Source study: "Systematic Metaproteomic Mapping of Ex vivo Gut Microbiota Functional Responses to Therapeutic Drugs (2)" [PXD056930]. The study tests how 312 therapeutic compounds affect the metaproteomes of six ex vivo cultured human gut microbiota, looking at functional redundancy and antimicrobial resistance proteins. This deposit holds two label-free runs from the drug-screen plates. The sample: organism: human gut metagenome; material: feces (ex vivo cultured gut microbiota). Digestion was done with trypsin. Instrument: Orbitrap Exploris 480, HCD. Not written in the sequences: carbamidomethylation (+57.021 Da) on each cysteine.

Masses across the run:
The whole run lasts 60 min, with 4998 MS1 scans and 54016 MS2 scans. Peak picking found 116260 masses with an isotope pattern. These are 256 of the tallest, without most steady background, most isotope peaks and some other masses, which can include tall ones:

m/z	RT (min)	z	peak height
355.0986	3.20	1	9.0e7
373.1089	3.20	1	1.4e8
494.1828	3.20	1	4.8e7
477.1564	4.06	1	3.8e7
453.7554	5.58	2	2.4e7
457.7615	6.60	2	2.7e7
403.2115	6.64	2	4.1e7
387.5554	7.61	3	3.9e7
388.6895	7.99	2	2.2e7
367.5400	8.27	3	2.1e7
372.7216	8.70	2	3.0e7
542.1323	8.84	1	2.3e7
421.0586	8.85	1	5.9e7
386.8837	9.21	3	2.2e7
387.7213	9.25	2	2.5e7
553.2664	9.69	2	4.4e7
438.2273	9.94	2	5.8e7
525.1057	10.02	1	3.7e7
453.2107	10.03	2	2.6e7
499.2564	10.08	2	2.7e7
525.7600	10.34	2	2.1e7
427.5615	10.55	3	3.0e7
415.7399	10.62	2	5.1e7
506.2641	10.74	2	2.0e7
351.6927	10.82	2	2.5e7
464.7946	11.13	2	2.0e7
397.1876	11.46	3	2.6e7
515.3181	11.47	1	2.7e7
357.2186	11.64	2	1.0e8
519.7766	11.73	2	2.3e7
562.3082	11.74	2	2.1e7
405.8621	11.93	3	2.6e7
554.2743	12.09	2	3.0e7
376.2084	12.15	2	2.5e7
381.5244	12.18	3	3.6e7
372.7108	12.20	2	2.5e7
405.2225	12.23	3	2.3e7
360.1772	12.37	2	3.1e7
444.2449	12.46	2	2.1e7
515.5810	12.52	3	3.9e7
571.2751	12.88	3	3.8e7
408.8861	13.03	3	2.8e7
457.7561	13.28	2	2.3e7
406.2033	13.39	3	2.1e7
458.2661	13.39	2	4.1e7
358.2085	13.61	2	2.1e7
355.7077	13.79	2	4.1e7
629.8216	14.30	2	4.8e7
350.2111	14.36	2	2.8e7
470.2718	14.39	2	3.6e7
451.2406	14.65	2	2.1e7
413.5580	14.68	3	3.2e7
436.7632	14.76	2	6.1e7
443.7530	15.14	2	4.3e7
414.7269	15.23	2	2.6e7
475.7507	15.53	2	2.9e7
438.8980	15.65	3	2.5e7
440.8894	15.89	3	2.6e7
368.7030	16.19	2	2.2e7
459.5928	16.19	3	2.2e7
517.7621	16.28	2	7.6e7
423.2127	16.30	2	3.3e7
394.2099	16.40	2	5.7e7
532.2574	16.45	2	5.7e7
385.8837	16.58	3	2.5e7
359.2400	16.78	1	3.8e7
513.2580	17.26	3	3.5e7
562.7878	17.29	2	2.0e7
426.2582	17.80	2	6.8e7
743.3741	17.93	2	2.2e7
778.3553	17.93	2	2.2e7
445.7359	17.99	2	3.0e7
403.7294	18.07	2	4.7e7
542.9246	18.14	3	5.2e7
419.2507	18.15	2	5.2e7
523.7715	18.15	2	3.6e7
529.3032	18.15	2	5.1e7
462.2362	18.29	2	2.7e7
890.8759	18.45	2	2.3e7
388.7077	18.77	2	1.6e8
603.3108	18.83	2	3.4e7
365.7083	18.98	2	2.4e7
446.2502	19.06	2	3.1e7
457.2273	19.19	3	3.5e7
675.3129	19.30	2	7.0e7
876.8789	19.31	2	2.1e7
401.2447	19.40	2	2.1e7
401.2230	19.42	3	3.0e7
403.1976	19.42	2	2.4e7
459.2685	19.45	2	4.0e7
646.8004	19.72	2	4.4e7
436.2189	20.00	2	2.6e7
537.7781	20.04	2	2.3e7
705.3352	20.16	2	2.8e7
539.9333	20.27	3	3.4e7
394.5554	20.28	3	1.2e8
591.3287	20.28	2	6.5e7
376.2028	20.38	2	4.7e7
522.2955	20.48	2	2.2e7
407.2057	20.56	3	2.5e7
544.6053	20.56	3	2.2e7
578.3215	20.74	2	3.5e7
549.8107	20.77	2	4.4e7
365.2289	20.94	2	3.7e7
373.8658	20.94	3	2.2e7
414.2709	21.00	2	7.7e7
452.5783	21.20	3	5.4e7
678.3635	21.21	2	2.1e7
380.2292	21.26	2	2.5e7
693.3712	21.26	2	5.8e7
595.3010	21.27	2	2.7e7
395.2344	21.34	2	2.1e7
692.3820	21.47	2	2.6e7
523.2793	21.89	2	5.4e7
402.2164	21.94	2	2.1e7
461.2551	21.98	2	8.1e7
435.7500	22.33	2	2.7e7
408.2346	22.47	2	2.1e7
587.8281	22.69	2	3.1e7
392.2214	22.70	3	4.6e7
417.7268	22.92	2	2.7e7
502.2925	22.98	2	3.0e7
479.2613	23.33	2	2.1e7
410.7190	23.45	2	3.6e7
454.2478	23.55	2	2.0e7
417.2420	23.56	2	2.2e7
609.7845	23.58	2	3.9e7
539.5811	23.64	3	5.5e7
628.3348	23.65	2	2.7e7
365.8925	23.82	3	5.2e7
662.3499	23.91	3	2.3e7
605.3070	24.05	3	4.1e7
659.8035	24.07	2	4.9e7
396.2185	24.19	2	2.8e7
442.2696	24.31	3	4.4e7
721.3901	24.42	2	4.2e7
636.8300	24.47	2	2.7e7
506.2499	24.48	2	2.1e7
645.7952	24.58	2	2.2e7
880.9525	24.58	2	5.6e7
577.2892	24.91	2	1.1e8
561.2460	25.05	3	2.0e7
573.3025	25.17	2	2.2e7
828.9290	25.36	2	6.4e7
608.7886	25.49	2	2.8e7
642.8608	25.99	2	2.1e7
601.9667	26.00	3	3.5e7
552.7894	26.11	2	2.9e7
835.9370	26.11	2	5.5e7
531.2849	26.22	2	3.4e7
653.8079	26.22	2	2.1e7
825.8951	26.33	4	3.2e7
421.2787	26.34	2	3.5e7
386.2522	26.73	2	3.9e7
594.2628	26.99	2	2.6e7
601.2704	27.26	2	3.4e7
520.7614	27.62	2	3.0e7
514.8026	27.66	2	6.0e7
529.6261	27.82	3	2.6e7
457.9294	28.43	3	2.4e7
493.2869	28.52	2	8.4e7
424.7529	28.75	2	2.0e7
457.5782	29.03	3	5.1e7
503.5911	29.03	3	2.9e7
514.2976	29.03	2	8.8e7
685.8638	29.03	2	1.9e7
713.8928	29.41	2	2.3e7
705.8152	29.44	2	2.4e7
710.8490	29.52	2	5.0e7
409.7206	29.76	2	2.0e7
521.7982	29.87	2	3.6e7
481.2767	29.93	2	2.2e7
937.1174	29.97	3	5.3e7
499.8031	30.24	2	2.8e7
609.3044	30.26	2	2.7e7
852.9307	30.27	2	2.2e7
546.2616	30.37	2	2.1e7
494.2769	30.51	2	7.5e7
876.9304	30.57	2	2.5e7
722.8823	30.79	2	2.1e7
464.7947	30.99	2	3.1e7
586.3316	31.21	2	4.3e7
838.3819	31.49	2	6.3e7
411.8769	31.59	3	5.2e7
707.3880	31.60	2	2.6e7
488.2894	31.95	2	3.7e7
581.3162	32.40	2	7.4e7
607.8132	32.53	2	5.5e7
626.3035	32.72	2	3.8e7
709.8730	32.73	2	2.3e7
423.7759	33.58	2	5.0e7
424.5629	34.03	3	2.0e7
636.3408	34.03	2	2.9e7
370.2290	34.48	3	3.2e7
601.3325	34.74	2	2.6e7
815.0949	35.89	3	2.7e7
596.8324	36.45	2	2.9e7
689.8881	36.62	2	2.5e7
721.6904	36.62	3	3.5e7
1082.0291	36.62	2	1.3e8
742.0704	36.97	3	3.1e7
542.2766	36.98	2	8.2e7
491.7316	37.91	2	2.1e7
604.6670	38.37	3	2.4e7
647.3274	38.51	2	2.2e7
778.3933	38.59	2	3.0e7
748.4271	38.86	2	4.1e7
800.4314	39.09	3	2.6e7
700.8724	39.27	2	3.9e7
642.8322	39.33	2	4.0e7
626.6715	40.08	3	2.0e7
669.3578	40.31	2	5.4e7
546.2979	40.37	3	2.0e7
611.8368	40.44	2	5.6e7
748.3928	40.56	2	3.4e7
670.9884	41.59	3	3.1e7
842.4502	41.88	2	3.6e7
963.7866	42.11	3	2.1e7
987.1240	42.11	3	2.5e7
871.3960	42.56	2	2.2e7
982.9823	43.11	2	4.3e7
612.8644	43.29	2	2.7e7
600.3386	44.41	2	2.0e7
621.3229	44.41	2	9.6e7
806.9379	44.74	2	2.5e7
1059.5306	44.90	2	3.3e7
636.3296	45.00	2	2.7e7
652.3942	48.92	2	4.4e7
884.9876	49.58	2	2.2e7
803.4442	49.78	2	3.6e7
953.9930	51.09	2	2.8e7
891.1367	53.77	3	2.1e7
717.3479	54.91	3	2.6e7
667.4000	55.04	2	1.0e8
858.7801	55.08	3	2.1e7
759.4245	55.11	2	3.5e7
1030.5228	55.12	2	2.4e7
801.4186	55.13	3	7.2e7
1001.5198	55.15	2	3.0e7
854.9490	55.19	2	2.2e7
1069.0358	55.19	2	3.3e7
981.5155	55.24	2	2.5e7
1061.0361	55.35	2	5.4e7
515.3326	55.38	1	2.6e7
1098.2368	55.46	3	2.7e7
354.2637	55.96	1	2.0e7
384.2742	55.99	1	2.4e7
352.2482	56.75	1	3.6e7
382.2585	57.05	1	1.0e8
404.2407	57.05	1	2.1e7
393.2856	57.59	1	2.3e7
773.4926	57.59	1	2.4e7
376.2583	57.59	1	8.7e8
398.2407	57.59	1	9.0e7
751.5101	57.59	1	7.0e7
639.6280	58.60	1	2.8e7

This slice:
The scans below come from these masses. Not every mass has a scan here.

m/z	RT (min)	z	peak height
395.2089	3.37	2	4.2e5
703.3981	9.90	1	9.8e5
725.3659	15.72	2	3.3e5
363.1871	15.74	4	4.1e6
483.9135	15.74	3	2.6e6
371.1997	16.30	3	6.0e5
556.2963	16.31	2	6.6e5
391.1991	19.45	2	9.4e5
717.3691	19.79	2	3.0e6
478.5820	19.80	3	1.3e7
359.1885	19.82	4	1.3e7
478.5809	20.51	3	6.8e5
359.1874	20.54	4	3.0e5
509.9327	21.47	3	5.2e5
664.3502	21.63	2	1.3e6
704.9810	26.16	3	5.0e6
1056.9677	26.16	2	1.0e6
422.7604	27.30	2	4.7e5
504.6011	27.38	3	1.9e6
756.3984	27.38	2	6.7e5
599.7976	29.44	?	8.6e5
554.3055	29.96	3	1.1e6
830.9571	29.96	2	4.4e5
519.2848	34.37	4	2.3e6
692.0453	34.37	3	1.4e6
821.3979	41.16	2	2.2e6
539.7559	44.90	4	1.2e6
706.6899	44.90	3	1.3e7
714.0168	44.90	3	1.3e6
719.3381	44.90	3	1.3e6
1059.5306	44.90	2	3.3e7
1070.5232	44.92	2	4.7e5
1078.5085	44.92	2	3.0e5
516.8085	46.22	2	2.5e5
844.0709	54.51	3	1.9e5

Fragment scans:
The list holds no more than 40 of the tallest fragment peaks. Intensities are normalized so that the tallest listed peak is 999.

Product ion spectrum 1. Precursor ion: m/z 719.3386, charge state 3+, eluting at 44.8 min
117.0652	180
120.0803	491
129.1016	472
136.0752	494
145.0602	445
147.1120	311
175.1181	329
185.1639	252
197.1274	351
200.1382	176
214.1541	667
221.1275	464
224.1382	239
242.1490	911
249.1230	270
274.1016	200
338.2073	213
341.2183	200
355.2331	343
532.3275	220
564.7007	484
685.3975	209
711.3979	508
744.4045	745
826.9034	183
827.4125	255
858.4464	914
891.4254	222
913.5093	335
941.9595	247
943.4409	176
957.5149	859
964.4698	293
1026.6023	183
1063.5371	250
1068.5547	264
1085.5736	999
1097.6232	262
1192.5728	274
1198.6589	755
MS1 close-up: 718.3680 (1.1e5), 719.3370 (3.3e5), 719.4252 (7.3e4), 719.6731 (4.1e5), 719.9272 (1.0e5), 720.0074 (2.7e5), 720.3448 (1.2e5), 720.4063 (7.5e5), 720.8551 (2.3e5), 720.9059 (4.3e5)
First choice: SGETEDATIADLAVGTAAGQIK + a calcium ion in place of two protons (+37.947 Da) (site open) (40%)
Peaks accounted for: a2 (117.0652), y1-H2O (129.1016), b2 (145.0602), y1 (147.1120), b3 (274.1016), y17++ (826.9034), y17++ 13C (827.4125), y18++ (891.4254), y19++ (941.9595)

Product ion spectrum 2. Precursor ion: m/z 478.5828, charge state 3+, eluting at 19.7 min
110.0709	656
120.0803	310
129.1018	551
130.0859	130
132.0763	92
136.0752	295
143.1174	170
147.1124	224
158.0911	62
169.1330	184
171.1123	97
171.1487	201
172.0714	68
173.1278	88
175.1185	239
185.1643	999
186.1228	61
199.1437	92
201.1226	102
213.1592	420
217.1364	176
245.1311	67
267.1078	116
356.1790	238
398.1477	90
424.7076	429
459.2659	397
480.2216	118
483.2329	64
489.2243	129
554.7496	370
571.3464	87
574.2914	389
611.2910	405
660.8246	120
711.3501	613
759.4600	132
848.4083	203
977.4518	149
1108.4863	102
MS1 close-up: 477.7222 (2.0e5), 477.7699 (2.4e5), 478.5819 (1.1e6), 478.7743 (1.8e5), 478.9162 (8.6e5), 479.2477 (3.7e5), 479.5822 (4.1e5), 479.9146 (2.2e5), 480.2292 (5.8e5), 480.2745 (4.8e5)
First choice: IVIMEHHDGGIGR (99%)
Peaks accounted for: imm H (110.0709), GI-CO internal (143.1174), y1-NH3 (158.0911), GI internal (171.1123), y1 (175.1185), a2 (185.1643), b2 (213.1592), IM-CO internal (217.1364), IM internal (245.1311), EH internal (267.1078), y7++ (356.1790), MEH internal (398.1477), y8++ (424.7076), y5 (459.2659), y9-H2O++ (480.2216), y9++ (489.2243), y10++ (554.7496), y6 (574.2914), y11++ (611.2910), y12++ (660.8246), y7 (711.3501), y8 (848.4083), y9 (977.4518), y10 (1108.4863)

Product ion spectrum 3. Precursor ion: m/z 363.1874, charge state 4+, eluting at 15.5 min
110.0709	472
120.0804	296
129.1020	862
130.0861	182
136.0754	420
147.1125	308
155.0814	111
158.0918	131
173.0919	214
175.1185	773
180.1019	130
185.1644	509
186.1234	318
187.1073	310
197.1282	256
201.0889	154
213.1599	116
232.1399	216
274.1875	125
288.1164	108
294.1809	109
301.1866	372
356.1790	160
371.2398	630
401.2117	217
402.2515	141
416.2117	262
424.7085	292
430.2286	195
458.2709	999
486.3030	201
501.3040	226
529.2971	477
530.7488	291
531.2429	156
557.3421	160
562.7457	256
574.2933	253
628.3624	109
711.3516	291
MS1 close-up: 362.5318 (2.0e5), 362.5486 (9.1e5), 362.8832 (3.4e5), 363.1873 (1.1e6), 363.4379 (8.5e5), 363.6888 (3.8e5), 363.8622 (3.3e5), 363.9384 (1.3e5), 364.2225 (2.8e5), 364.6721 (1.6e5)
Compared with scan 2, the neutral mass is about 15.99 Da heavier. Shared peaks include that scan's b2, y1, y6, y7, y7++ and y8++. Shifted by that mass, divided by the ion's charge: that scan's y10++ to 562.7457.
First choice: IVIM[Oxidation]EHHDGGIGR (99%)
Peaks accounted for: imm H (110.0709), y1-NH3 (158.0918), y1 (175.1185), a2 (185.1644), b2 (213.1599), y2 (232.1399), y7++ (356.1790), y8++ (424.7085), y10-CH4SO++ (530.7488), y10++ (562.7457), y6 (574.2933), y7 (711.3516)
Likely interfering peptide: KTGEIVSPVR (3+), giving y2 (274.1875), y3 (371.2398), b4 (416.2117), y4 (458.2709), b5 (529.2971), y5 (557.3421), b6 (628.3624)

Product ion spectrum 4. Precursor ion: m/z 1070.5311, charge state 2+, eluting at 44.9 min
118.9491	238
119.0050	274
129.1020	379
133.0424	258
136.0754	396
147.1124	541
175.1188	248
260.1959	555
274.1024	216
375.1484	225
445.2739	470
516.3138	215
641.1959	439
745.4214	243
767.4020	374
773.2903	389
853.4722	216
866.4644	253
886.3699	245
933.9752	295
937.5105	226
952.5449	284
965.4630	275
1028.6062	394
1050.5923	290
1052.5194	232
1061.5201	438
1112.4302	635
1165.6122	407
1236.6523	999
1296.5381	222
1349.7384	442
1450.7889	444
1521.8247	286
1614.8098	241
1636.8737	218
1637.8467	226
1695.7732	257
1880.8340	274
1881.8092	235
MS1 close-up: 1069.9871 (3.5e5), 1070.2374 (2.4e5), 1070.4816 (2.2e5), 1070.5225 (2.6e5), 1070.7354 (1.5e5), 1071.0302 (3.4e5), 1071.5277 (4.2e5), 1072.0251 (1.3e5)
First choice: SGETEDATIADLAVGTAAGQIK with a sodium ion in place of a proton (+21.982 Da) (unlocalised) (90%)
Peaks accounted for: y1-H2O (129.1020), y1 (147.1124), y2 (260.1959), b3 (274.1024), b4 (375.1484), y4 (445.2739), y5 (516.3138), y8 (745.4214), b8-H2O (773.2903), b9-H2O (886.3699), y19++ (933.9752), y11 (1028.6062), p-H2O++ (1061.5201), b11 (1112.4302), y12 (1165.6122), y13 (1236.6523), b13 (1296.5381), y14 (1349.7384), y15 (1450.7889), y16 (1521.8247), y17 (1636.8737), b18 (1695.7732), b20 (1880.8340)

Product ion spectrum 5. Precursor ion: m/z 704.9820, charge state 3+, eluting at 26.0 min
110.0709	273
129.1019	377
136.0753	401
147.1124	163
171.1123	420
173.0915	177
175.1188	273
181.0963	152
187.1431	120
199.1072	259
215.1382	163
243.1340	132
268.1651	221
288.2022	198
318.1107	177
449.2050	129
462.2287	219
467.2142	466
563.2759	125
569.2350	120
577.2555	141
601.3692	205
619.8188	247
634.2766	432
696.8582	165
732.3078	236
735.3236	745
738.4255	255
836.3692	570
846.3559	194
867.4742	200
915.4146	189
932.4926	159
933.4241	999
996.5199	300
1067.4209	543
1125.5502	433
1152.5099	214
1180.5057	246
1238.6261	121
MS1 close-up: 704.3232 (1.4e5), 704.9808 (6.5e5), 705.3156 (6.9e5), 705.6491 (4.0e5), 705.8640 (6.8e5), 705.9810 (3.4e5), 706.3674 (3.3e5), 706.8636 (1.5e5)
First choice: LASCHYYDGLPTTGDETGR (99%)
Peaks accounted for: imm H (110.0709), imm Y (136.0753), GL internal (171.1123), y1 (175.1188), PT-H2O internal (181.0963), PT internal (199.1072), GLP internal (268.1651), y4 (462.2287), y9++ (467.2142), y5 (577.2555), y6 (634.2766), b6 (732.3078), y7 (735.3236), y8 (836.3692), y9-H2O (915.4146), y9 (933.4241), b9 (1067.4209), a10 (1152.5099), b10 (1180.5057)

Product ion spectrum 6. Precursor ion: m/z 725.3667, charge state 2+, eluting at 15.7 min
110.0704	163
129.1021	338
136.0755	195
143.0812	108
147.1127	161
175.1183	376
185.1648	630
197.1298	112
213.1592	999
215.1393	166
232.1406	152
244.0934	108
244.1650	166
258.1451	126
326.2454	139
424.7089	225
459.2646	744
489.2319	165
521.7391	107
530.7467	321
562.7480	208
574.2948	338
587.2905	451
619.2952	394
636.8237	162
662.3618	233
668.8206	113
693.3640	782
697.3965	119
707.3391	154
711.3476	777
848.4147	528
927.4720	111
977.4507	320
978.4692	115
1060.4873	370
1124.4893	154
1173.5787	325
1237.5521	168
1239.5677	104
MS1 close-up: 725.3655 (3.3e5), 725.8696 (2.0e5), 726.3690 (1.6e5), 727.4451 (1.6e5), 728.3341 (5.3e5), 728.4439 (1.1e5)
Same neutral mass as scan 3, in a different charge state and at about the same time. Shared peaks include scan 3's b2, y1, y2, y6, y7, y8++ and y10++.
First choice: IVIM[Oxidation]EHHDGGIGR (99%)
Peaks accounted for: imm H (110.0704), y1 (175.1183), a2 (185.1648), b2 (213.1592), y2 (232.1406), b3 (326.2454), y8++ (424.7089), y5 (459.2646), y9++ (489.2319), y10-CH4SO++ (530.7467), y10++ (562.7480), y6 (574.2948), y11-CH4SO++ (587.2905), y11++ (619.2952), y12-CH4SO++ (636.8237), y12++ (668.8206), p-CH4SO++ (693.3640), y7 (711.3476), y8 (848.4147), b8-CH4SO (927.4720), y9 (977.4507), y10-CH4SO (1060.4873), y10 (1124.4893), y11-CH4SO (1173.5787), y11 (1237.5521)

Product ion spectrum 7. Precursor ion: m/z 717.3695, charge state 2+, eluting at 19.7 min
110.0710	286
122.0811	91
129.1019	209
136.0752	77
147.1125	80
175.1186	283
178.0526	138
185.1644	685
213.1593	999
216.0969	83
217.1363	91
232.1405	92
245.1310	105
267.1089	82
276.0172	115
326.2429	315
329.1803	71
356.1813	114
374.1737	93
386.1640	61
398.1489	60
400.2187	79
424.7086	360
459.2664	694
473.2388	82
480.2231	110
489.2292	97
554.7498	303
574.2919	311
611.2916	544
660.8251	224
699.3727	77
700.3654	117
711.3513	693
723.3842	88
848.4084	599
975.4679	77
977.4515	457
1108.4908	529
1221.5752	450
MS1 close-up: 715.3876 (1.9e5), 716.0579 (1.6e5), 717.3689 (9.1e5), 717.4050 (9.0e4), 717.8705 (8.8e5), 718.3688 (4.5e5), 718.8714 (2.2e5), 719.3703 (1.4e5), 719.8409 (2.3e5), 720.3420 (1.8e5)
The same neutral mass as scan 2, at another charge and at about the same time. The peaks in common include scan 2's y8, y8++, y9, y9++, y10, y10++, y11++ and y12++.
First choice: IVIMEHHDGGIGR (99%)
Peaks accounted for: imm H (110.0710), y1 (175.1186), a2 (185.1644), b2 (213.1593), IM-CO internal (217.1363), y2 (232.1405), IM internal (245.1310), EH internal (267.1089), b3 (326.2429), y7++ (356.1813), IME internal (374.1737), MEH internal (398.1489), y8++ (424.7086), y5 (459.2664), VIME internal (473.2388), y9-H2O++ (480.2231), y9++ (489.2292), y10++ (554.7498), y6 (574.2919), y11++ (611.2916), y12++ (660.8251), y7 (711.3513), b6 (723.3842), y8 (848.4084), b8 (975.4679), y9 (977.4515), y10 (1108.4908), y11 (1221.5752)

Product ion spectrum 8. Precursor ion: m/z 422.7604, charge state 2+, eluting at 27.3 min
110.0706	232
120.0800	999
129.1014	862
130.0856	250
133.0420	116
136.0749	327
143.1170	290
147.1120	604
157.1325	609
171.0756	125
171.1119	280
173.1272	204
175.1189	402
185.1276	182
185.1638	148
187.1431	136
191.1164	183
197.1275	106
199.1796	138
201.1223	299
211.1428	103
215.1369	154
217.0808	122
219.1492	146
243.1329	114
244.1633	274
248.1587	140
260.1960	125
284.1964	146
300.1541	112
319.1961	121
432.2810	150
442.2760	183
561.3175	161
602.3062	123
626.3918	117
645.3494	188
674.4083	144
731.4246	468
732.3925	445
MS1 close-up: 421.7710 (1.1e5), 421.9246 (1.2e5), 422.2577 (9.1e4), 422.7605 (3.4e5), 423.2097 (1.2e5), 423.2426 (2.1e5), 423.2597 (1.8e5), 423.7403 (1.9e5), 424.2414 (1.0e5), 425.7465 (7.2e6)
First choice: LGLELATK (99%)
Peaks accounted for: y1-H2O (129.1014), y1-NH3 (130.0856), a2 (143.1170), y1 (147.1120), b2 (171.1119), y2 (248.1587), b3 (284.1964), GLE internal (300.1541), y3 (319.1961), y4 (432.2810), y5 (561.3175), y6 (674.4083), y7 (731.4246)

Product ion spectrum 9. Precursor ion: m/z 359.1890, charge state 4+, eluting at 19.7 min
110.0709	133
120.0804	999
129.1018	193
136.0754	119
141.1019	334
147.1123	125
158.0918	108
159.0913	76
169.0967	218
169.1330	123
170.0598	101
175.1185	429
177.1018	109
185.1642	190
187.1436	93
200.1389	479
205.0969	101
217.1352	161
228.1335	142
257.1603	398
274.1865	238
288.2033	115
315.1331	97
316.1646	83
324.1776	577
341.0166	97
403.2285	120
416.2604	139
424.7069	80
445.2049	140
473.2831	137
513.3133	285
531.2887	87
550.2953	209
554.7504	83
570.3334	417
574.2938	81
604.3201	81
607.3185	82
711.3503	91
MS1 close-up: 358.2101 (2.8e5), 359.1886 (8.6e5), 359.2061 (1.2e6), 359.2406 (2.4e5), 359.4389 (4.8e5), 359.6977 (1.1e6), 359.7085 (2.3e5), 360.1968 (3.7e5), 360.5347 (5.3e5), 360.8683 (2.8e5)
Same neutral mass as scan 2, at another charge and at about the same time. The peaks in common include scan 2's y1, y6, y7, y8++ and y10++.
First choice: IVIMEHHDGGIGR (90%)
Peaks accounted for: imm H (110.0709), y1-NH3 (158.0918), y1 (175.1185), a2 (185.1642), y8++ (424.7069), y10++ (554.7504), y6 (574.2938), y7 (711.3503)

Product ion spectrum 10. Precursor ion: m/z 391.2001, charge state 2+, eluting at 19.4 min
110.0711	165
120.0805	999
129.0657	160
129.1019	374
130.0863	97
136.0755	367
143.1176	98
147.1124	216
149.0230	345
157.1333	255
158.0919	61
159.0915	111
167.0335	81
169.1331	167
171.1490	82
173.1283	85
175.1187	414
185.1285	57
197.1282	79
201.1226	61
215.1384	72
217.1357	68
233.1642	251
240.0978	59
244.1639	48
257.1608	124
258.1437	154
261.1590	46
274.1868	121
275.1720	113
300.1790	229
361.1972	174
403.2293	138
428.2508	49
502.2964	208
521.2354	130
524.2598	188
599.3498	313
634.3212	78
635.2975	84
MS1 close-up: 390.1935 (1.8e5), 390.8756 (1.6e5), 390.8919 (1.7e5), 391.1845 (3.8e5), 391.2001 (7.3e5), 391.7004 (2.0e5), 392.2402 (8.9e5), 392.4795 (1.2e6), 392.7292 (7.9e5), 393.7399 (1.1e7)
First choice: no confident match

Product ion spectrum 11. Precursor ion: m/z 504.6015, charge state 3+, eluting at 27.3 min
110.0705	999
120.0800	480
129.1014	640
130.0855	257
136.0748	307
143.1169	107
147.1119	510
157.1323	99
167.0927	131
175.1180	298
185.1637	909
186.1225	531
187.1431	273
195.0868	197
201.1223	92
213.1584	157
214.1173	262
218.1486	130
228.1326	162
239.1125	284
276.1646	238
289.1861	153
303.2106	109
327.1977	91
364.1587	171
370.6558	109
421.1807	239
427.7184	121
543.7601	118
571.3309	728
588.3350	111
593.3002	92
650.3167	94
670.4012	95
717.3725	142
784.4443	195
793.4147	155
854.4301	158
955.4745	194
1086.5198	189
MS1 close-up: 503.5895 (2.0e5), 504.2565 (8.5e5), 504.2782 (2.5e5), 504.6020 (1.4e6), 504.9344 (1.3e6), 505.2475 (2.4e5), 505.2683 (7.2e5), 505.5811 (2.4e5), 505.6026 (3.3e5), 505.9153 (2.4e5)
First choice: VINVMTHEALDAAK (99%)
Peaks accounted for: imm H (110.0705), y1-H2O (129.1014), y1-NH3 (130.0855), y1 (147.1119), a2 (185.1637), NV-CO internal (186.1225), y2-NH3 (201.1223), b2 (213.1584), NV internal (214.1173), y2 (218.1486), IN internal (228.1326), TH internal (239.1125), y3 (289.1861), b3 (327.1977), y8++ (427.7184), y10++ (543.7601), y6 (588.3350), y11++ (593.3002), y12++ (650.3167), y7 (717.3725), y8 (854.4301), y9 (955.4745), y10 (1086.5198)

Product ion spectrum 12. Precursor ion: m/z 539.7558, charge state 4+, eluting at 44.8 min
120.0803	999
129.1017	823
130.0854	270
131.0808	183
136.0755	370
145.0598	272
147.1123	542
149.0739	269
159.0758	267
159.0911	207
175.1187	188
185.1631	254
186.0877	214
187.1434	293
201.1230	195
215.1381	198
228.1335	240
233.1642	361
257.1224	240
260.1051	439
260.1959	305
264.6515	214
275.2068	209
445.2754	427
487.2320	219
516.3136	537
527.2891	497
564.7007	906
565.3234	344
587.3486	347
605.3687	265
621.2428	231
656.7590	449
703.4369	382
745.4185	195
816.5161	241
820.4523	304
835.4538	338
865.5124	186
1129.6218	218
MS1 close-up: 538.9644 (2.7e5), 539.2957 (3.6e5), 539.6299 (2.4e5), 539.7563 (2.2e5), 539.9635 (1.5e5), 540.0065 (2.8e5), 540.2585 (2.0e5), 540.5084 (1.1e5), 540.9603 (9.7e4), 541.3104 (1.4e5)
First choice: SGETEDATIADLAVGTAAGQIK + a calcium ion in place of two protons (+37.947 Da) (site open) (40%)
Peaks accounted for: y1-H2O (129.1017), y1-NH3 (130.0854), b2 (145.0598), y1 (147.1123), AVG internal (228.1335), AGQ internal (257.1224), y2 (260.1959), y4 (445.2754), y5 (516.3136), y6 (587.3486), y8 (745.4185)

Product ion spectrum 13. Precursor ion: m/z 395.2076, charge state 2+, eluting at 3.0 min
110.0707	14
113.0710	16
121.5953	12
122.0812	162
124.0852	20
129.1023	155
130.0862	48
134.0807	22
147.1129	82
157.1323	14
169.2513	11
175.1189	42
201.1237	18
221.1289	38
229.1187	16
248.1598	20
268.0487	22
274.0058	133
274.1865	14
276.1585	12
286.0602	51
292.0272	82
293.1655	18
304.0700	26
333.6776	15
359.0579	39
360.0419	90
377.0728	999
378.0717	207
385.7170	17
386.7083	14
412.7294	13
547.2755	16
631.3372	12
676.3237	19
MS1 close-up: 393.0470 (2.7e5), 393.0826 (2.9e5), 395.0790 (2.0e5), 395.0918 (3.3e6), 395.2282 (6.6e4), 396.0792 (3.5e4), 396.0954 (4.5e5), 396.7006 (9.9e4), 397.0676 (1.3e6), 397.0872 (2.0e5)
First choice: none found

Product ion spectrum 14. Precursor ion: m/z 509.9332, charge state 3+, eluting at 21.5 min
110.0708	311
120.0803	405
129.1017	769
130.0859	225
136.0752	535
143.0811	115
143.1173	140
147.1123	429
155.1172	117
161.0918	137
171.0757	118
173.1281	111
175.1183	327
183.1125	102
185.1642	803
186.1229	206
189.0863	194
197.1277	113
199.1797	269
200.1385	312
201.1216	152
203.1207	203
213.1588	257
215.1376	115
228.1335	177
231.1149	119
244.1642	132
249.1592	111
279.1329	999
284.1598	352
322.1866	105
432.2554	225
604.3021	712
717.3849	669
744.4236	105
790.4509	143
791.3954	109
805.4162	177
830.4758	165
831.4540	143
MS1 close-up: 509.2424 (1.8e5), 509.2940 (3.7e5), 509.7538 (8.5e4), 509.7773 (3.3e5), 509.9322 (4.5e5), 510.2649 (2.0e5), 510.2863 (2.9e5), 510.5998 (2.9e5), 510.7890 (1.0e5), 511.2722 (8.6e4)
Against scan 11, the neutral mass is about 16.00 Da heavier. Shared peaks include that scan's b2, y1 and y7.
First choice: VINVM[Oxidation]THEALDAAK (60%)
Peaks accounted for: imm H (110.0708), y1-H2O (129.1017), y1-NH3 (130.0859), y1 (147.1123), a2 (185.1642), y2-H2O (200.1385), y2-NH3 (201.1216), b2 (213.1588), y7 (717.3849)

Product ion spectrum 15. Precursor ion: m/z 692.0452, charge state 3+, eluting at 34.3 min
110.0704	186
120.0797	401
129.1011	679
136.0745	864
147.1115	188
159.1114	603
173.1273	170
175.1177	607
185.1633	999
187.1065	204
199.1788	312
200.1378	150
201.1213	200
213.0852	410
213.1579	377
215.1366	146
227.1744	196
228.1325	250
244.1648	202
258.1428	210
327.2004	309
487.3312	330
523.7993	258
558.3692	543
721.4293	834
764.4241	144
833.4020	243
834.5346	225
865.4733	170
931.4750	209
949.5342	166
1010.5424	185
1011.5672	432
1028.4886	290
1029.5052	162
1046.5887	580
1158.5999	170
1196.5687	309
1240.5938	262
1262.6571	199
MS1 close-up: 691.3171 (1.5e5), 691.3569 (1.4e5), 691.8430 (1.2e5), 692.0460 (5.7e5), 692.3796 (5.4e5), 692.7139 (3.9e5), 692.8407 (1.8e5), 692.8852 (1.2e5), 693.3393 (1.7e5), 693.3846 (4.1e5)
First choice: VINLDKESEPDIYAAIKR (99%)
Peaks accounted for: imm Y (136.0745), y1 (175.1177), a2 (185.1633), y3-NH3++ (200.1378), PD internal (213.0852), b2 (213.1579), IN internal (228.1325), KE internal (258.1428), b3 (327.2004), y4 (487.3312), y9++ (523.7993), y5 (558.3692), y6 (721.4293), y16++ (931.4750), y8 (949.5342), y9 (1046.5887), y10-NH3 (1158.5999), b11 (1240.5938), y11 (1262.6571)

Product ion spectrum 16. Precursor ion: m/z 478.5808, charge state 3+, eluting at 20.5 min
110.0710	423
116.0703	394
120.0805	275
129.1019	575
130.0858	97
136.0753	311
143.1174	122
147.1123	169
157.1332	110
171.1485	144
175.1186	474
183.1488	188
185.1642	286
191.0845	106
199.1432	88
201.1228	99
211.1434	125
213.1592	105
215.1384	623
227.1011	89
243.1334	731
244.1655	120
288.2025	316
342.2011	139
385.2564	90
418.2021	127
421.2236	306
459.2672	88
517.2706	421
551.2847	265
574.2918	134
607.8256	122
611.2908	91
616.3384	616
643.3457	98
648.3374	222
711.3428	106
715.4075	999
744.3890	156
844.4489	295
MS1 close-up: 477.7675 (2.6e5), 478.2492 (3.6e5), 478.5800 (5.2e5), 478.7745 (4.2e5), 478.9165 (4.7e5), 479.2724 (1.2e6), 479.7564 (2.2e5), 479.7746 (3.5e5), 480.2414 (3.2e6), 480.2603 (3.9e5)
The same neutral mass as scan 7, in a different charge state. Recurring here: scan 7's b2, y1, y5, y6 and y11++.
First choice: IVIMEHHDGGIGR (90%)
Peaks accounted for: imm H (110.0710), y1 (175.1186), a2 (185.1642), b2 (213.1592), y5 (459.2672), y6 (574.2918), y11++ (611.2908)

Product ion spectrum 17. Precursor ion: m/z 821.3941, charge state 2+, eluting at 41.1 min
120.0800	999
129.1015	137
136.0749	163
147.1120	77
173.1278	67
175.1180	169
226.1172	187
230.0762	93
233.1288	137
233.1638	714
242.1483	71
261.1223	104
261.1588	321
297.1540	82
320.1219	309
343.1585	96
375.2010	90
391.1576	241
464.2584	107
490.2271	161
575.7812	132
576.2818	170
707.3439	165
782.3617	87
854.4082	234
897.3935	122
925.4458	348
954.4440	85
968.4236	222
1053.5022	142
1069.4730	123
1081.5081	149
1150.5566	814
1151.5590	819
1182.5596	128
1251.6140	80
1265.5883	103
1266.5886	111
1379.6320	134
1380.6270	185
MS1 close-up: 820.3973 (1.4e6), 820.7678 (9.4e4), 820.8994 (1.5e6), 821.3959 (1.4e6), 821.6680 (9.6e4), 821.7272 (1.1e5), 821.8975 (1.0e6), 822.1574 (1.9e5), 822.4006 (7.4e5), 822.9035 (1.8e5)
First choice: DGFAVAIADYNDATAK (99%)
Peaks accounted for: imm F (120.0800), y1-H2O (129.1015), imm Y (136.0749), y1 (147.1120), AVA internal (242.1483), b3 (320.1219), GFAV internal (375.2010), b4 (391.1576), b5 (490.2271), y7 (782.3617), y8 (897.3935), y9 (968.4236), y10 (1081.5081), y12 (1251.6140)

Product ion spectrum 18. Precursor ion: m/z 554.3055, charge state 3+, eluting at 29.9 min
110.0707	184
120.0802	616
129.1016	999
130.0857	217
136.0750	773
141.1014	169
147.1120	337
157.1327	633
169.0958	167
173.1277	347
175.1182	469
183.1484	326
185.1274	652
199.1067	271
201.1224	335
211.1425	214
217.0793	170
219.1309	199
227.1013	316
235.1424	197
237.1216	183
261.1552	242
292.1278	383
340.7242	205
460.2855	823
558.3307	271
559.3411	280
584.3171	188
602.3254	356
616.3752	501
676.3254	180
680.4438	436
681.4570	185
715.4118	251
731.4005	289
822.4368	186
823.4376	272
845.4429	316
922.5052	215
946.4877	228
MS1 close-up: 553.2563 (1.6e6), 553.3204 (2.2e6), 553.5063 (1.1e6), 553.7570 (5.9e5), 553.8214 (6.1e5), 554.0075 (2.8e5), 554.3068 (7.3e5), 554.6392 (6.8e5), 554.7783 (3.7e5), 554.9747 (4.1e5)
First choice: KFGAPTITNDGVTIAR (90%)
Peaks accounted for: imm F (120.0802), y1 (175.1182), y4 (460.2855), b6-H2O (584.3171), b6 (602.3254), y6 (616.3752), b7 (715.4118), y7 (731.4005), y8 (845.4429), y9 (946.4877)

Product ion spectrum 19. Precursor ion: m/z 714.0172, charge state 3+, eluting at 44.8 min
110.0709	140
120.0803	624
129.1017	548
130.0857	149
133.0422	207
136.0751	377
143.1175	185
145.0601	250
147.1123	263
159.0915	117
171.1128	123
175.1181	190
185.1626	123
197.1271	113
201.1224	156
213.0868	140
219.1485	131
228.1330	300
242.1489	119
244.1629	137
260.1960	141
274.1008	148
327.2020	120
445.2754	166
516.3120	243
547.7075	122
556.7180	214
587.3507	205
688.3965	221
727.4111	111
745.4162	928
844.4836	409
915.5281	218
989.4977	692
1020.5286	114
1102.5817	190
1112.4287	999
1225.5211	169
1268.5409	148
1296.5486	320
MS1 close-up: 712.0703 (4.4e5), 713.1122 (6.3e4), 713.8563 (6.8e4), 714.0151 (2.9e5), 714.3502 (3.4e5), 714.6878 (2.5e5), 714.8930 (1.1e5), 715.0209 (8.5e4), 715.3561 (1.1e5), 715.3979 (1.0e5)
Same neutral mass as scan 4, at another charge and at about the same time. The peaks in common include that scan's b3, b11, b13, y1, y2, y4, y5 and y8.
First choice: SGETEDATIADLAVGTAAGQIK with a sodium ion in place of a proton (+21.982 Da) (unlocalised) (90%)
Peaks accounted for: y1-H2O (129.1017), y1-NH3 (130.0857), AV-CO internal (143.1175), b2 (145.0601), y1 (147.1123), AV internal (171.1128), AVG internal (228.1330), QI internal (242.1489), y2 (260.1960), b3 (274.1008), y4 (445.2754), y5 (516.3120), y6 (587.3507), y7 (688.3965), y8-H2O (727.4111), y8 (745.4162), y9 (844.4836), y10 (915.5281), y20-H2O++ (989.4977), b11 (1112.4287), b12 (1225.5211), b13 (1296.5486)

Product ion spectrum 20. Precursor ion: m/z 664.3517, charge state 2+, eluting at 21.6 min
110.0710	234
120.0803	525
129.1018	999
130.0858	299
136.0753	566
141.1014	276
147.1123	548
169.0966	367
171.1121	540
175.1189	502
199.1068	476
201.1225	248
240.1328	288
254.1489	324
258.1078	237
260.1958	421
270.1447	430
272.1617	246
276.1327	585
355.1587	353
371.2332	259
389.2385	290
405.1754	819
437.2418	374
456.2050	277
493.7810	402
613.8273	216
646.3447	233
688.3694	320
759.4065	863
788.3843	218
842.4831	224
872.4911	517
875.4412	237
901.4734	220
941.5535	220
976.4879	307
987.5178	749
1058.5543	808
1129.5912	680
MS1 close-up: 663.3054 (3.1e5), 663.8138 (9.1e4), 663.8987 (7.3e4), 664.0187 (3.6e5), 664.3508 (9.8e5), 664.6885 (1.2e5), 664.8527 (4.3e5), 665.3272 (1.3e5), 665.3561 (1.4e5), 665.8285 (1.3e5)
First choice: TPAADIANQATVR (99%)
Peaks accounted for: a2 (171.1121), y1 (175.1189), b2 (199.1068), PAA internal (240.1328), ATV-H2O internal (254.1489), AAD internal (258.1078), b3 (270.1447), ATV internal (272.1617), PAAD internal (355.1587), b5 (456.2050), y12++ (613.8273), y6 (688.3694), y7 (759.4065), y8 (872.4911), y9 (987.5178), y10 (1058.5543), y11 (1129.5912)

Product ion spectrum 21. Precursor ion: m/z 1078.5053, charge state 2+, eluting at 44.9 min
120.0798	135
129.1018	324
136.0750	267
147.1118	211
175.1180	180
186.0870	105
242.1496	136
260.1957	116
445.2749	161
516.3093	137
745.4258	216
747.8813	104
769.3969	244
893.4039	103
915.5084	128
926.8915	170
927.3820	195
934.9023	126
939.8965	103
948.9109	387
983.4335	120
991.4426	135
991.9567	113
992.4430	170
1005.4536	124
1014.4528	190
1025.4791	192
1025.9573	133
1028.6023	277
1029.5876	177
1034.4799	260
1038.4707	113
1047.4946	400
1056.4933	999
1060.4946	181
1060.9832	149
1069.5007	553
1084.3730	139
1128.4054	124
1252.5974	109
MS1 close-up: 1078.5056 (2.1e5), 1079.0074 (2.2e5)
First choice: no reliable match

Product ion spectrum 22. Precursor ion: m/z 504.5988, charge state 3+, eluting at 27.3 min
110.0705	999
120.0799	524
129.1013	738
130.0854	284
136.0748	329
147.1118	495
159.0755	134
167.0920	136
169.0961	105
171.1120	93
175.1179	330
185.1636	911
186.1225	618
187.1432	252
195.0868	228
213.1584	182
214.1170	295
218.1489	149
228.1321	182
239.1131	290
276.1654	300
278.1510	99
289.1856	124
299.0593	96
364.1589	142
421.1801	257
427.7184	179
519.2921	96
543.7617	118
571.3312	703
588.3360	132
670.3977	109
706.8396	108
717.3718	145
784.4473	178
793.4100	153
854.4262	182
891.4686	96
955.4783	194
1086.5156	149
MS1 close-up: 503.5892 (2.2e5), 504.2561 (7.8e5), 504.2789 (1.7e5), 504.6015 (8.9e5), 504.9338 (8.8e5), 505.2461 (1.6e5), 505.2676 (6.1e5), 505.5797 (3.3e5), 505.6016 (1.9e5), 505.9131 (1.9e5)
Same precursor as scan 11 and at about the same time. The peaks in common include that scan's y3, y6, y7, y8, y8++, y9, y10 and y10++.
First choice: VINVMTHEALDAAK (99%)
Peaks accounted for: imm H (110.0705), y1-H2O (129.1013), y1-NH3 (130.0854), y1 (147.1118), a2 (185.1636), b2 (213.1584), y2 (218.1489), y3 (289.1856), y8++ (427.7184), y10++ (543.7617), y6 (588.3360), y7 (717.3718), y8 (854.4262), y9 (955.4783), y10 (1086.5156)

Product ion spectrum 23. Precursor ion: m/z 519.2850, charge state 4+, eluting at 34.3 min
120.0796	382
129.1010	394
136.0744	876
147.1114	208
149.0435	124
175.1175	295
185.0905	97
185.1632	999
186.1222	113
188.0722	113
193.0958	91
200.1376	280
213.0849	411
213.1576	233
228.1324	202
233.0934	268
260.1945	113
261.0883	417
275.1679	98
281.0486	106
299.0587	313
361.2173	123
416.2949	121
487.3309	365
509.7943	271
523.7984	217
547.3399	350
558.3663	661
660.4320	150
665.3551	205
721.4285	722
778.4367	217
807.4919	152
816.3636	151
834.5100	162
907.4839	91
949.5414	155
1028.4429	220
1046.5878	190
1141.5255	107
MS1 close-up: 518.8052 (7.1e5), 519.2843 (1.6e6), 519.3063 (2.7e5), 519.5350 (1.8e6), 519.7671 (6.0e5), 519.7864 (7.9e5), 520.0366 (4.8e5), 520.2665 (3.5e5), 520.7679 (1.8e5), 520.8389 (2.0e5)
Same neutral mass as scan 15, in a different charge state and at about the same time. Shared peaks include scan 15's b2, y1, y4, y5, y6, y8, y9 and y9++.
First choice: VINLDKESEPDIYAAIKR (99%)
Peaks accounted for: imm Y (136.0744), y1 (175.1175), PD-CO internal (185.0905), a2 (185.1632), y3-NH3++ (200.1376), PD internal (213.0849), b2 (213.1576), IN internal (228.1324), y6++ (361.2173), y3 (416.2949), y4 (487.3309), y9++ (523.7984), y5 (558.3663), y6 (721.4285), y7 (834.5100), y8 (949.5414), y9 (1046.5878)

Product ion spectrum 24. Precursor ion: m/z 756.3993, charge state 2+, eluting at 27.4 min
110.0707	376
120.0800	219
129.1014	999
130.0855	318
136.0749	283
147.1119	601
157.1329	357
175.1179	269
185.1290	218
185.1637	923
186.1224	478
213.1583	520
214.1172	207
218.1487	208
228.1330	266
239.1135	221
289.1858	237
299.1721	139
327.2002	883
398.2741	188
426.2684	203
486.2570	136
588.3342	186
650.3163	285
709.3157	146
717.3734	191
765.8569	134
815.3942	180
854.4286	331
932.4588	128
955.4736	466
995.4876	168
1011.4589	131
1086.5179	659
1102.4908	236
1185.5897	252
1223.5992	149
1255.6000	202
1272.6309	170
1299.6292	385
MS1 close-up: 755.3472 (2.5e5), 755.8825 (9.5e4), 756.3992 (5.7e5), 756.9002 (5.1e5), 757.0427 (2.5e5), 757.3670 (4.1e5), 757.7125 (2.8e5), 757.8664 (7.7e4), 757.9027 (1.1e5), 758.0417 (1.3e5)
The same neutral mass as scan 11, in a different charge state and at about the same time. Recurring here: scan 11's y2, y3, y6, y7, y8, y9, y10 and y12++.
First choice: VINVMTHEALDAAK (99%)
Peaks accounted for: imm H (110.0707), y1-H2O (129.1014), y1-NH3 (130.0855), y1 (147.1119), AL-CO internal (157.1329), AL internal (185.1290), a2 (185.1637), NV-CO internal (186.1224), b2 (213.1583), NV internal (214.1172), y2 (218.1487), IN internal (228.1330), TH internal (239.1135), y3 (289.1858), b3 (327.2002), a4 (398.2741), b4 (426.2684), y6 (588.3342), y12++ (650.3163), y7 (717.3734), y8 (854.4286), y9 (955.4736), b9 (995.4876), y10 (1086.5179), y11 (1185.5897), b11 (1223.5992), y12 (1299.6292)

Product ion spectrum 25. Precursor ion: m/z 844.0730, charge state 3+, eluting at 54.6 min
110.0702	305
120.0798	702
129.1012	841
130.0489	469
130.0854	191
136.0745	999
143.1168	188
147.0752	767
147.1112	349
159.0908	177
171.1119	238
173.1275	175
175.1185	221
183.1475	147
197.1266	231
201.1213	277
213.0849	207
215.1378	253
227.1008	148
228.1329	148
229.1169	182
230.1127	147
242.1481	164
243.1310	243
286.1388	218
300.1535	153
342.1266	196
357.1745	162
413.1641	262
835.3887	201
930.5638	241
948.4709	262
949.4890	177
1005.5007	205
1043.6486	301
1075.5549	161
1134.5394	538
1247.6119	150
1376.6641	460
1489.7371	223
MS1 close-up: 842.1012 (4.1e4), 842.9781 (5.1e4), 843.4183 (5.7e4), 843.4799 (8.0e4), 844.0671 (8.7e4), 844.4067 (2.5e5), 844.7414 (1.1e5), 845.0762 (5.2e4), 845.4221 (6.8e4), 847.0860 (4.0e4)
First choice: SRIESDFLGELEIPDEAYYGVQ (90%)
Peaks accounted for: imm F (120.0798), y1-NH3 (130.0489), imm Y (136.0745), LG-CO internal (143.1168), y1 (147.0752), LG internal (171.1119), PD internal (213.0849), IE-CO internal (215.1378), y2-H2O (228.1329), y2-NH3 (229.1169), IE internal (243.1310), y3-NH3 (286.1388), LGE internal (300.1535), PDE internal (342.1266), PDEA internal (413.1641), b7 (835.3887), b8 (948.4709), b9 (1005.5007), b10 (1134.5394), b11 (1247.6119), b12 (1376.6641), b13 (1489.7371)

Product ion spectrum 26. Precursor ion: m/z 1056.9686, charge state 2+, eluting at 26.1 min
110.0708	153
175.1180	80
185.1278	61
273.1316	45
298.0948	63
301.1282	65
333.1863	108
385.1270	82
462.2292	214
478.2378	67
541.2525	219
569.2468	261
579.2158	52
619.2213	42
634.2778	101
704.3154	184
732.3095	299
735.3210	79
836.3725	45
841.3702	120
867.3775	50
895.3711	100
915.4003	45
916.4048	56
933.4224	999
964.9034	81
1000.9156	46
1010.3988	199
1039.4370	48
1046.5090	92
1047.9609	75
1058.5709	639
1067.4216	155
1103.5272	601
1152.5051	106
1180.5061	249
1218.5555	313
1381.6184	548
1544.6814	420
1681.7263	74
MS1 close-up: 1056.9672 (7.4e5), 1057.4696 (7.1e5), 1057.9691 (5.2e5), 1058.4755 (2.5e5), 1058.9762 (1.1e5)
The same neutral mass as scan 5, at another charge and at about the same time. Shared peaks include that scan's b9, b10, y1, y4, y6, y7, y8 and y9.
First choice: LASCHYYDGLPTTGDETGR (99%)
Peaks accounted for: imm H (110.0708), y1 (175.1180), b2 (185.1278), HY-CO internal (273.1316), CH internal (298.0948), HY internal (301.1282), y3 (333.1863), SCH internal (385.1270), y4 (462.2292), a5 (541.2525), b5 (569.2468), HYYD internal (579.2158), y6 (634.2778), a6 (704.3154), b6 (732.3095), y7 (735.3210), y8 (836.3725), y15++ (841.3702), a7 (867.3775), b7 (895.3711), y9-NH3 (916.4048), y9 (933.4224), y17++ (964.9034), b8 (1010.3988), y10 (1046.5090), p-H2O++ (1047.9609), b9 (1067.4216), y11 (1103.5272), a10 (1152.5051), b10 (1180.5061), y12 (1218.5555), y13 (1381.6184), y14 (1544.6814), y15 (1681.7263)

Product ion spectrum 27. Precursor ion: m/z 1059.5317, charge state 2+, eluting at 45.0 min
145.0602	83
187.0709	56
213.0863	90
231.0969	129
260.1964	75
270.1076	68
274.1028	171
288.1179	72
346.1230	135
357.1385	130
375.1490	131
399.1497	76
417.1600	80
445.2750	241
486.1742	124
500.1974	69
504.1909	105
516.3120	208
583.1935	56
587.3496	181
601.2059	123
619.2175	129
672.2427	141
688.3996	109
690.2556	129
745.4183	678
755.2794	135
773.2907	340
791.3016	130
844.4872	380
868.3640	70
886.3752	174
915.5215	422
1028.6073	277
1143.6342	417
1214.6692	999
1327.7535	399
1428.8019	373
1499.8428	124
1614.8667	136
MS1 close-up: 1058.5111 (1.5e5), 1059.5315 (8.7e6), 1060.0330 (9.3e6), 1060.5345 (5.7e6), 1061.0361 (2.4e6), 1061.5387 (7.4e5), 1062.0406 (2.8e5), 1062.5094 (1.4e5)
Compared with scan 19, this peptide measures about 21.98 Da lighter. Shared peaks include that scan's y2, y4, y5, y6, y7, y8, y9 and y10.
First choice: SGETEDATIADLAVGTAAGQIK (99%)
Peaks accounted for: b2 (145.0602), GE internal (187.0709), ET-H2O internal (213.0863), ET internal (231.0969), y2 (260.1964), GET-H2O internal (270.1076), b3 (274.1028), GET internal (288.1179), TED internal (346.1230), b4-H2O (357.1385), b4 (375.1490), GETE internal (417.1600), y4 (445.2750), b5 (504.1909), y5 (516.3120), y6 (587.3496), b6-H2O (601.2059), b6 (619.2175), b7-H2O (672.2427), y7 (688.3996), b7 (690.2556), y8 (745.4183), b8-H2O (773.2907), b8 (791.3016), y9 (844.4872), b9-H2O (886.3752), y10 (915.5215), y11 (1028.6073), y12 (1143.6342), y13 (1214.6692), y14 (1327.7535), y15 (1428.8019), y16 (1499.8428), y17 (1614.8667)

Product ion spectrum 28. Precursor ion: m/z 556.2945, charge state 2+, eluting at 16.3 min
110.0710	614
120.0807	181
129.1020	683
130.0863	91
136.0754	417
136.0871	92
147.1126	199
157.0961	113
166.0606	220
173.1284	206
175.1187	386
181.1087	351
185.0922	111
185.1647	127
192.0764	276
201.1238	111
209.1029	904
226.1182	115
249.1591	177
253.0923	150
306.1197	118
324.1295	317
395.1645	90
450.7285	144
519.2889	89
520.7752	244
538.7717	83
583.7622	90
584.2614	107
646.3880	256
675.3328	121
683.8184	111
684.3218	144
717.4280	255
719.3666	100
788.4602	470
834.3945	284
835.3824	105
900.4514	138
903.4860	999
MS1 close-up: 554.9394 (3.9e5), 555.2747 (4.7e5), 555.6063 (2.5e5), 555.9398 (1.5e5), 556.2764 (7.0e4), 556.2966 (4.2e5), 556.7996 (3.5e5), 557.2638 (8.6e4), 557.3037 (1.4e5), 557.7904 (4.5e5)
First choice: AHDAAGLSTIR (99%)
Peaks accounted for: imm H (110.0710), LS-CO internal (173.1284), y1 (175.1187), a2 (181.1087), LS internal (201.1238), b2 (209.1029), HD internal (253.0923), b3-H2O (306.1197), b3 (324.1295), b4 (395.1645), y10++ (520.7752), y6 (646.3880), y7 (717.4280), y8 (788.4602), y9 (903.4860)

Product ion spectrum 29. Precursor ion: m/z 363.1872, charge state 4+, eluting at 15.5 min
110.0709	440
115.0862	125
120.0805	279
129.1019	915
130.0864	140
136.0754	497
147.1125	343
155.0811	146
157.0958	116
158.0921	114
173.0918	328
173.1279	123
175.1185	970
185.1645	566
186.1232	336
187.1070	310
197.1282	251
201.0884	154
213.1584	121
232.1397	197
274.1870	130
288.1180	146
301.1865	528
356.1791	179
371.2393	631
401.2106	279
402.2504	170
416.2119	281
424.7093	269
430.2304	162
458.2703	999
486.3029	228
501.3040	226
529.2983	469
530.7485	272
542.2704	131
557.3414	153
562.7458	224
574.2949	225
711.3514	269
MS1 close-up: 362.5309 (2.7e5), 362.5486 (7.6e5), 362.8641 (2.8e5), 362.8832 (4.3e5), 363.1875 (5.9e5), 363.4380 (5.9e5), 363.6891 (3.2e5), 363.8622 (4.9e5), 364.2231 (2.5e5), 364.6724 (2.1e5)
The same precursor as scan 3 and at about the same time. Recurring here: scan 3's b2, y1, y2, y6, y7, y7++, y8++ and y10++.
First choice: IVIM[Oxidation]EHHDGGIGR (99%)
Peaks accounted for: imm H (110.0709), y1-NH3 (158.0921), y1 (175.1185), a2 (185.1645), b2 (213.1584), y2 (232.1397), y7++ (356.1791), y4 (402.2504), y8++ (424.7093), y10-CH4SO++ (530.7485), y10++ (562.7458), y6 (574.2949), y7 (711.3514)
Likely interfering peptide: KTGEIVSPVR (3+), giving y2 (274.1870), y3 (371.2393), b4 (416.2119), y4 (458.2703), b5 (529.2983), y5 (557.3414)

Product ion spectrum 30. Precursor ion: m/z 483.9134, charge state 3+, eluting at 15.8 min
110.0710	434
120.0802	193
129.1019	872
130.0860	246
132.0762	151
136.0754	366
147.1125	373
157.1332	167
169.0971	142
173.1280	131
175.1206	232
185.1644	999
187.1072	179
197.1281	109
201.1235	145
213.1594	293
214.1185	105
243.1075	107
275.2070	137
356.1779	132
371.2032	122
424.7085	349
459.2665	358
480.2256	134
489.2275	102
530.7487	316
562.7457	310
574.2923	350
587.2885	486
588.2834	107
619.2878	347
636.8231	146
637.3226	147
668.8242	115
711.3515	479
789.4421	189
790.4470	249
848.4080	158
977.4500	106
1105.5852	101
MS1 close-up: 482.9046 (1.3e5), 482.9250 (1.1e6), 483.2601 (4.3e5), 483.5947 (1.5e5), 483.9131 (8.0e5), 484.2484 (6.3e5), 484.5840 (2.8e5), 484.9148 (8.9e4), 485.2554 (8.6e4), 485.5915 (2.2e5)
The same neutral mass as scan 6, in a different charge state and at about the same time. The peaks in common include that scan's y7, y8, y8++, y9, y9++, y10++, y11++ and y12++.
First choice: IVIM[Oxidation]EHHDGGIGR (99%)
Peaks accounted for: imm H (110.0710), y1 (175.1206), a2 (185.1644), b2 (213.1594), y7++ (356.1779), y8++ (424.7085), y5 (459.2665), y9-H2O++ (480.2256), y9++ (489.2275), y10-CH4SO++ (530.7487), y10++ (562.7457), y6 (574.2923), y11-CH4SO++ (587.2885), y11++ (619.2878), y12-CH4SO++ (636.8231), y12-CH4SO++ 13C (637.3226), y12++ (668.8242), y7 (711.3515), y8 (848.4080), y9 (977.4500)

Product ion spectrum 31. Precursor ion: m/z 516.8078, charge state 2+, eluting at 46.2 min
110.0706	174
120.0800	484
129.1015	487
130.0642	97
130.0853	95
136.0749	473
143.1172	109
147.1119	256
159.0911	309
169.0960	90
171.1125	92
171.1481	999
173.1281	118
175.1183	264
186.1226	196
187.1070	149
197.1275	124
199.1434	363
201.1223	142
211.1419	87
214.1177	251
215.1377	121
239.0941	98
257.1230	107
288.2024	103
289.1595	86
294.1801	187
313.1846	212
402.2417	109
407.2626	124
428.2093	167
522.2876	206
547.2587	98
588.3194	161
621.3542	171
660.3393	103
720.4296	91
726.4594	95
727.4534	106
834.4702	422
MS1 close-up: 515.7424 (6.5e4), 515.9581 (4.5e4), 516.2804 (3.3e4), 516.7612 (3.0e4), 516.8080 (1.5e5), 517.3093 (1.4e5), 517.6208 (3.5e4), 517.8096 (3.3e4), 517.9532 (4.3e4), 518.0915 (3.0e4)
First choice: VVNVVDLFK (99%)
Peaks accounted for: imm F (120.0800), y1-H2O (129.1015), y1-NH3 (130.0853), y1 (147.1119), a2 (171.1481), VN-CO internal (186.1226), b2 (199.1434), VN internal (214.1177), y2 (294.1801), b3 (313.1846), y3 (407.2626), NVVD internal (428.2093), y4 (522.2876), y5 (621.3542), y6 (720.4296), y7 (834.4702)

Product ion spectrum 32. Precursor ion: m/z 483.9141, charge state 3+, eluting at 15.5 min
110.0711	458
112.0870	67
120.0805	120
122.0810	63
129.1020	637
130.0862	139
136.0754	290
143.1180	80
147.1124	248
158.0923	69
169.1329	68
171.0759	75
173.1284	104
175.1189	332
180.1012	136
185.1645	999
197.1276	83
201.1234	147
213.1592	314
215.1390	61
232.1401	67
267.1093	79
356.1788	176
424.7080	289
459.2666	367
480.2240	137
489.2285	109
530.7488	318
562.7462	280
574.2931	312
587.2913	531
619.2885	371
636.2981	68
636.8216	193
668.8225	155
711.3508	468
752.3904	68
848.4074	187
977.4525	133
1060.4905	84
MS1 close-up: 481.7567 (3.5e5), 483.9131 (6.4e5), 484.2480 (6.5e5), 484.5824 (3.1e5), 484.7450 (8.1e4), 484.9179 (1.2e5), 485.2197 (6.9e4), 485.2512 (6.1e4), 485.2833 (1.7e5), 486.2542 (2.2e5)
Same neutral mass as scan 3, at another charge and at about the same time. The peaks in common include scan 3's b2, y1, y2, y6, y7, y7++, y8++ and y10++.
First choice: IVIM[Oxidation]EHHDGGIGR (99%)
Peaks accounted for: imm H (110.0711), imm R-NH3 (112.0870), y1-NH3 (158.0923), y1 (175.1189), a2 (185.1645), b2 (213.1592), y2 (232.1401), EH internal (267.1093), y7++ (356.1788), y8++ (424.7080), y5 (459.2666), y9-H2O++ (480.2240), y9++ (489.2285), y10-CH4SO++ (530.7488), y10++ (562.7462), y6 (574.2931), y11-CH4SO++ (587.2913), y11++ (619.2885), y12-CH4SO++ (636.8216), y12++ (668.8225), y7 (711.3508), y8 (848.4074), y9 (977.4525), y10-CH4SO (1060.4905)

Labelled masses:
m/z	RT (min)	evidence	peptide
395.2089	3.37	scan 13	unknown
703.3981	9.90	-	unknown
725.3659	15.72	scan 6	IVIM[Oxidation]EHHDGGIGR
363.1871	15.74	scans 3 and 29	IVIM[Oxidation]EHHDGGIGR
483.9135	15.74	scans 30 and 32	IVIM[Oxidation]EHHDGGIGR
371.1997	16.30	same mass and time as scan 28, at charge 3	AHDAAGLSTIR
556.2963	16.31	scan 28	AHDAAGLSTIR
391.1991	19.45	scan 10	unknown
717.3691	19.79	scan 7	IVIMEHHDGGIGR
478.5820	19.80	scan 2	IVIMEHHDGGIGR
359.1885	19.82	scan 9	IVIMEHHDGGIGR
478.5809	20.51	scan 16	IVIMEHHDGGIGR
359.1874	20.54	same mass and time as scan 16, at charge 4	IVIMEHHDGGIGR
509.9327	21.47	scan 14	VINVM[Oxidation]THEALDAAK (uncertain)
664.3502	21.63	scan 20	TPAADIANQATVR
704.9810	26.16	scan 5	LASCHYYDGLPTTGDETGR
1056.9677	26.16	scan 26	LASCHYYDGLPTTGDETGR
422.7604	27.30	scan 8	LGLELATK
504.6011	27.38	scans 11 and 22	VINVMTHEALDAAK
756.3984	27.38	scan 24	VINVMTHEALDAAK
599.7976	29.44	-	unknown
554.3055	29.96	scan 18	KFGAPTITNDGVTIAR
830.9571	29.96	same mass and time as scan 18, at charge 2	KFGAPTITNDGVTIAR
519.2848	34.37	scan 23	VINLDKESEPDIYAAIKR
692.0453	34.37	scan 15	VINLDKESEPDIYAAIKR
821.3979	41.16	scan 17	DGFAVAIADYNDATAK
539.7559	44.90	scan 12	SGETEDATIADLAVGTAAGQIK, carrying a calcium ion in place of two protons (+37.947 Da) at an undetermined site (only a guess)
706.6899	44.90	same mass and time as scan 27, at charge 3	SGETEDATIADLAVGTAAGQIK
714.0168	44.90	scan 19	SGETEDATIADLAVGTAAGQIK + a sodium ion in place of a proton (+21.982 Da) (site open)
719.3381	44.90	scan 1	SGETEDATIADLAVGTAAGQIK, carrying a calcium ion in place of two protons (+37.947 Da) at an undetermined site (only a guess)
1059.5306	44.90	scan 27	SGETEDATIADLAVGTAAGQIK
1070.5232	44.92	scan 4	SGETEDATIADLAVGTAAGQIK and a sodium ion in place of a proton (+21.982 Da), position not fixed by the fragments
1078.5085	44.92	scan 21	unknown
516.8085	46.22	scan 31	VVNVVDLFK
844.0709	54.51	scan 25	SRIESDFLGELEIPDEAYYGVQ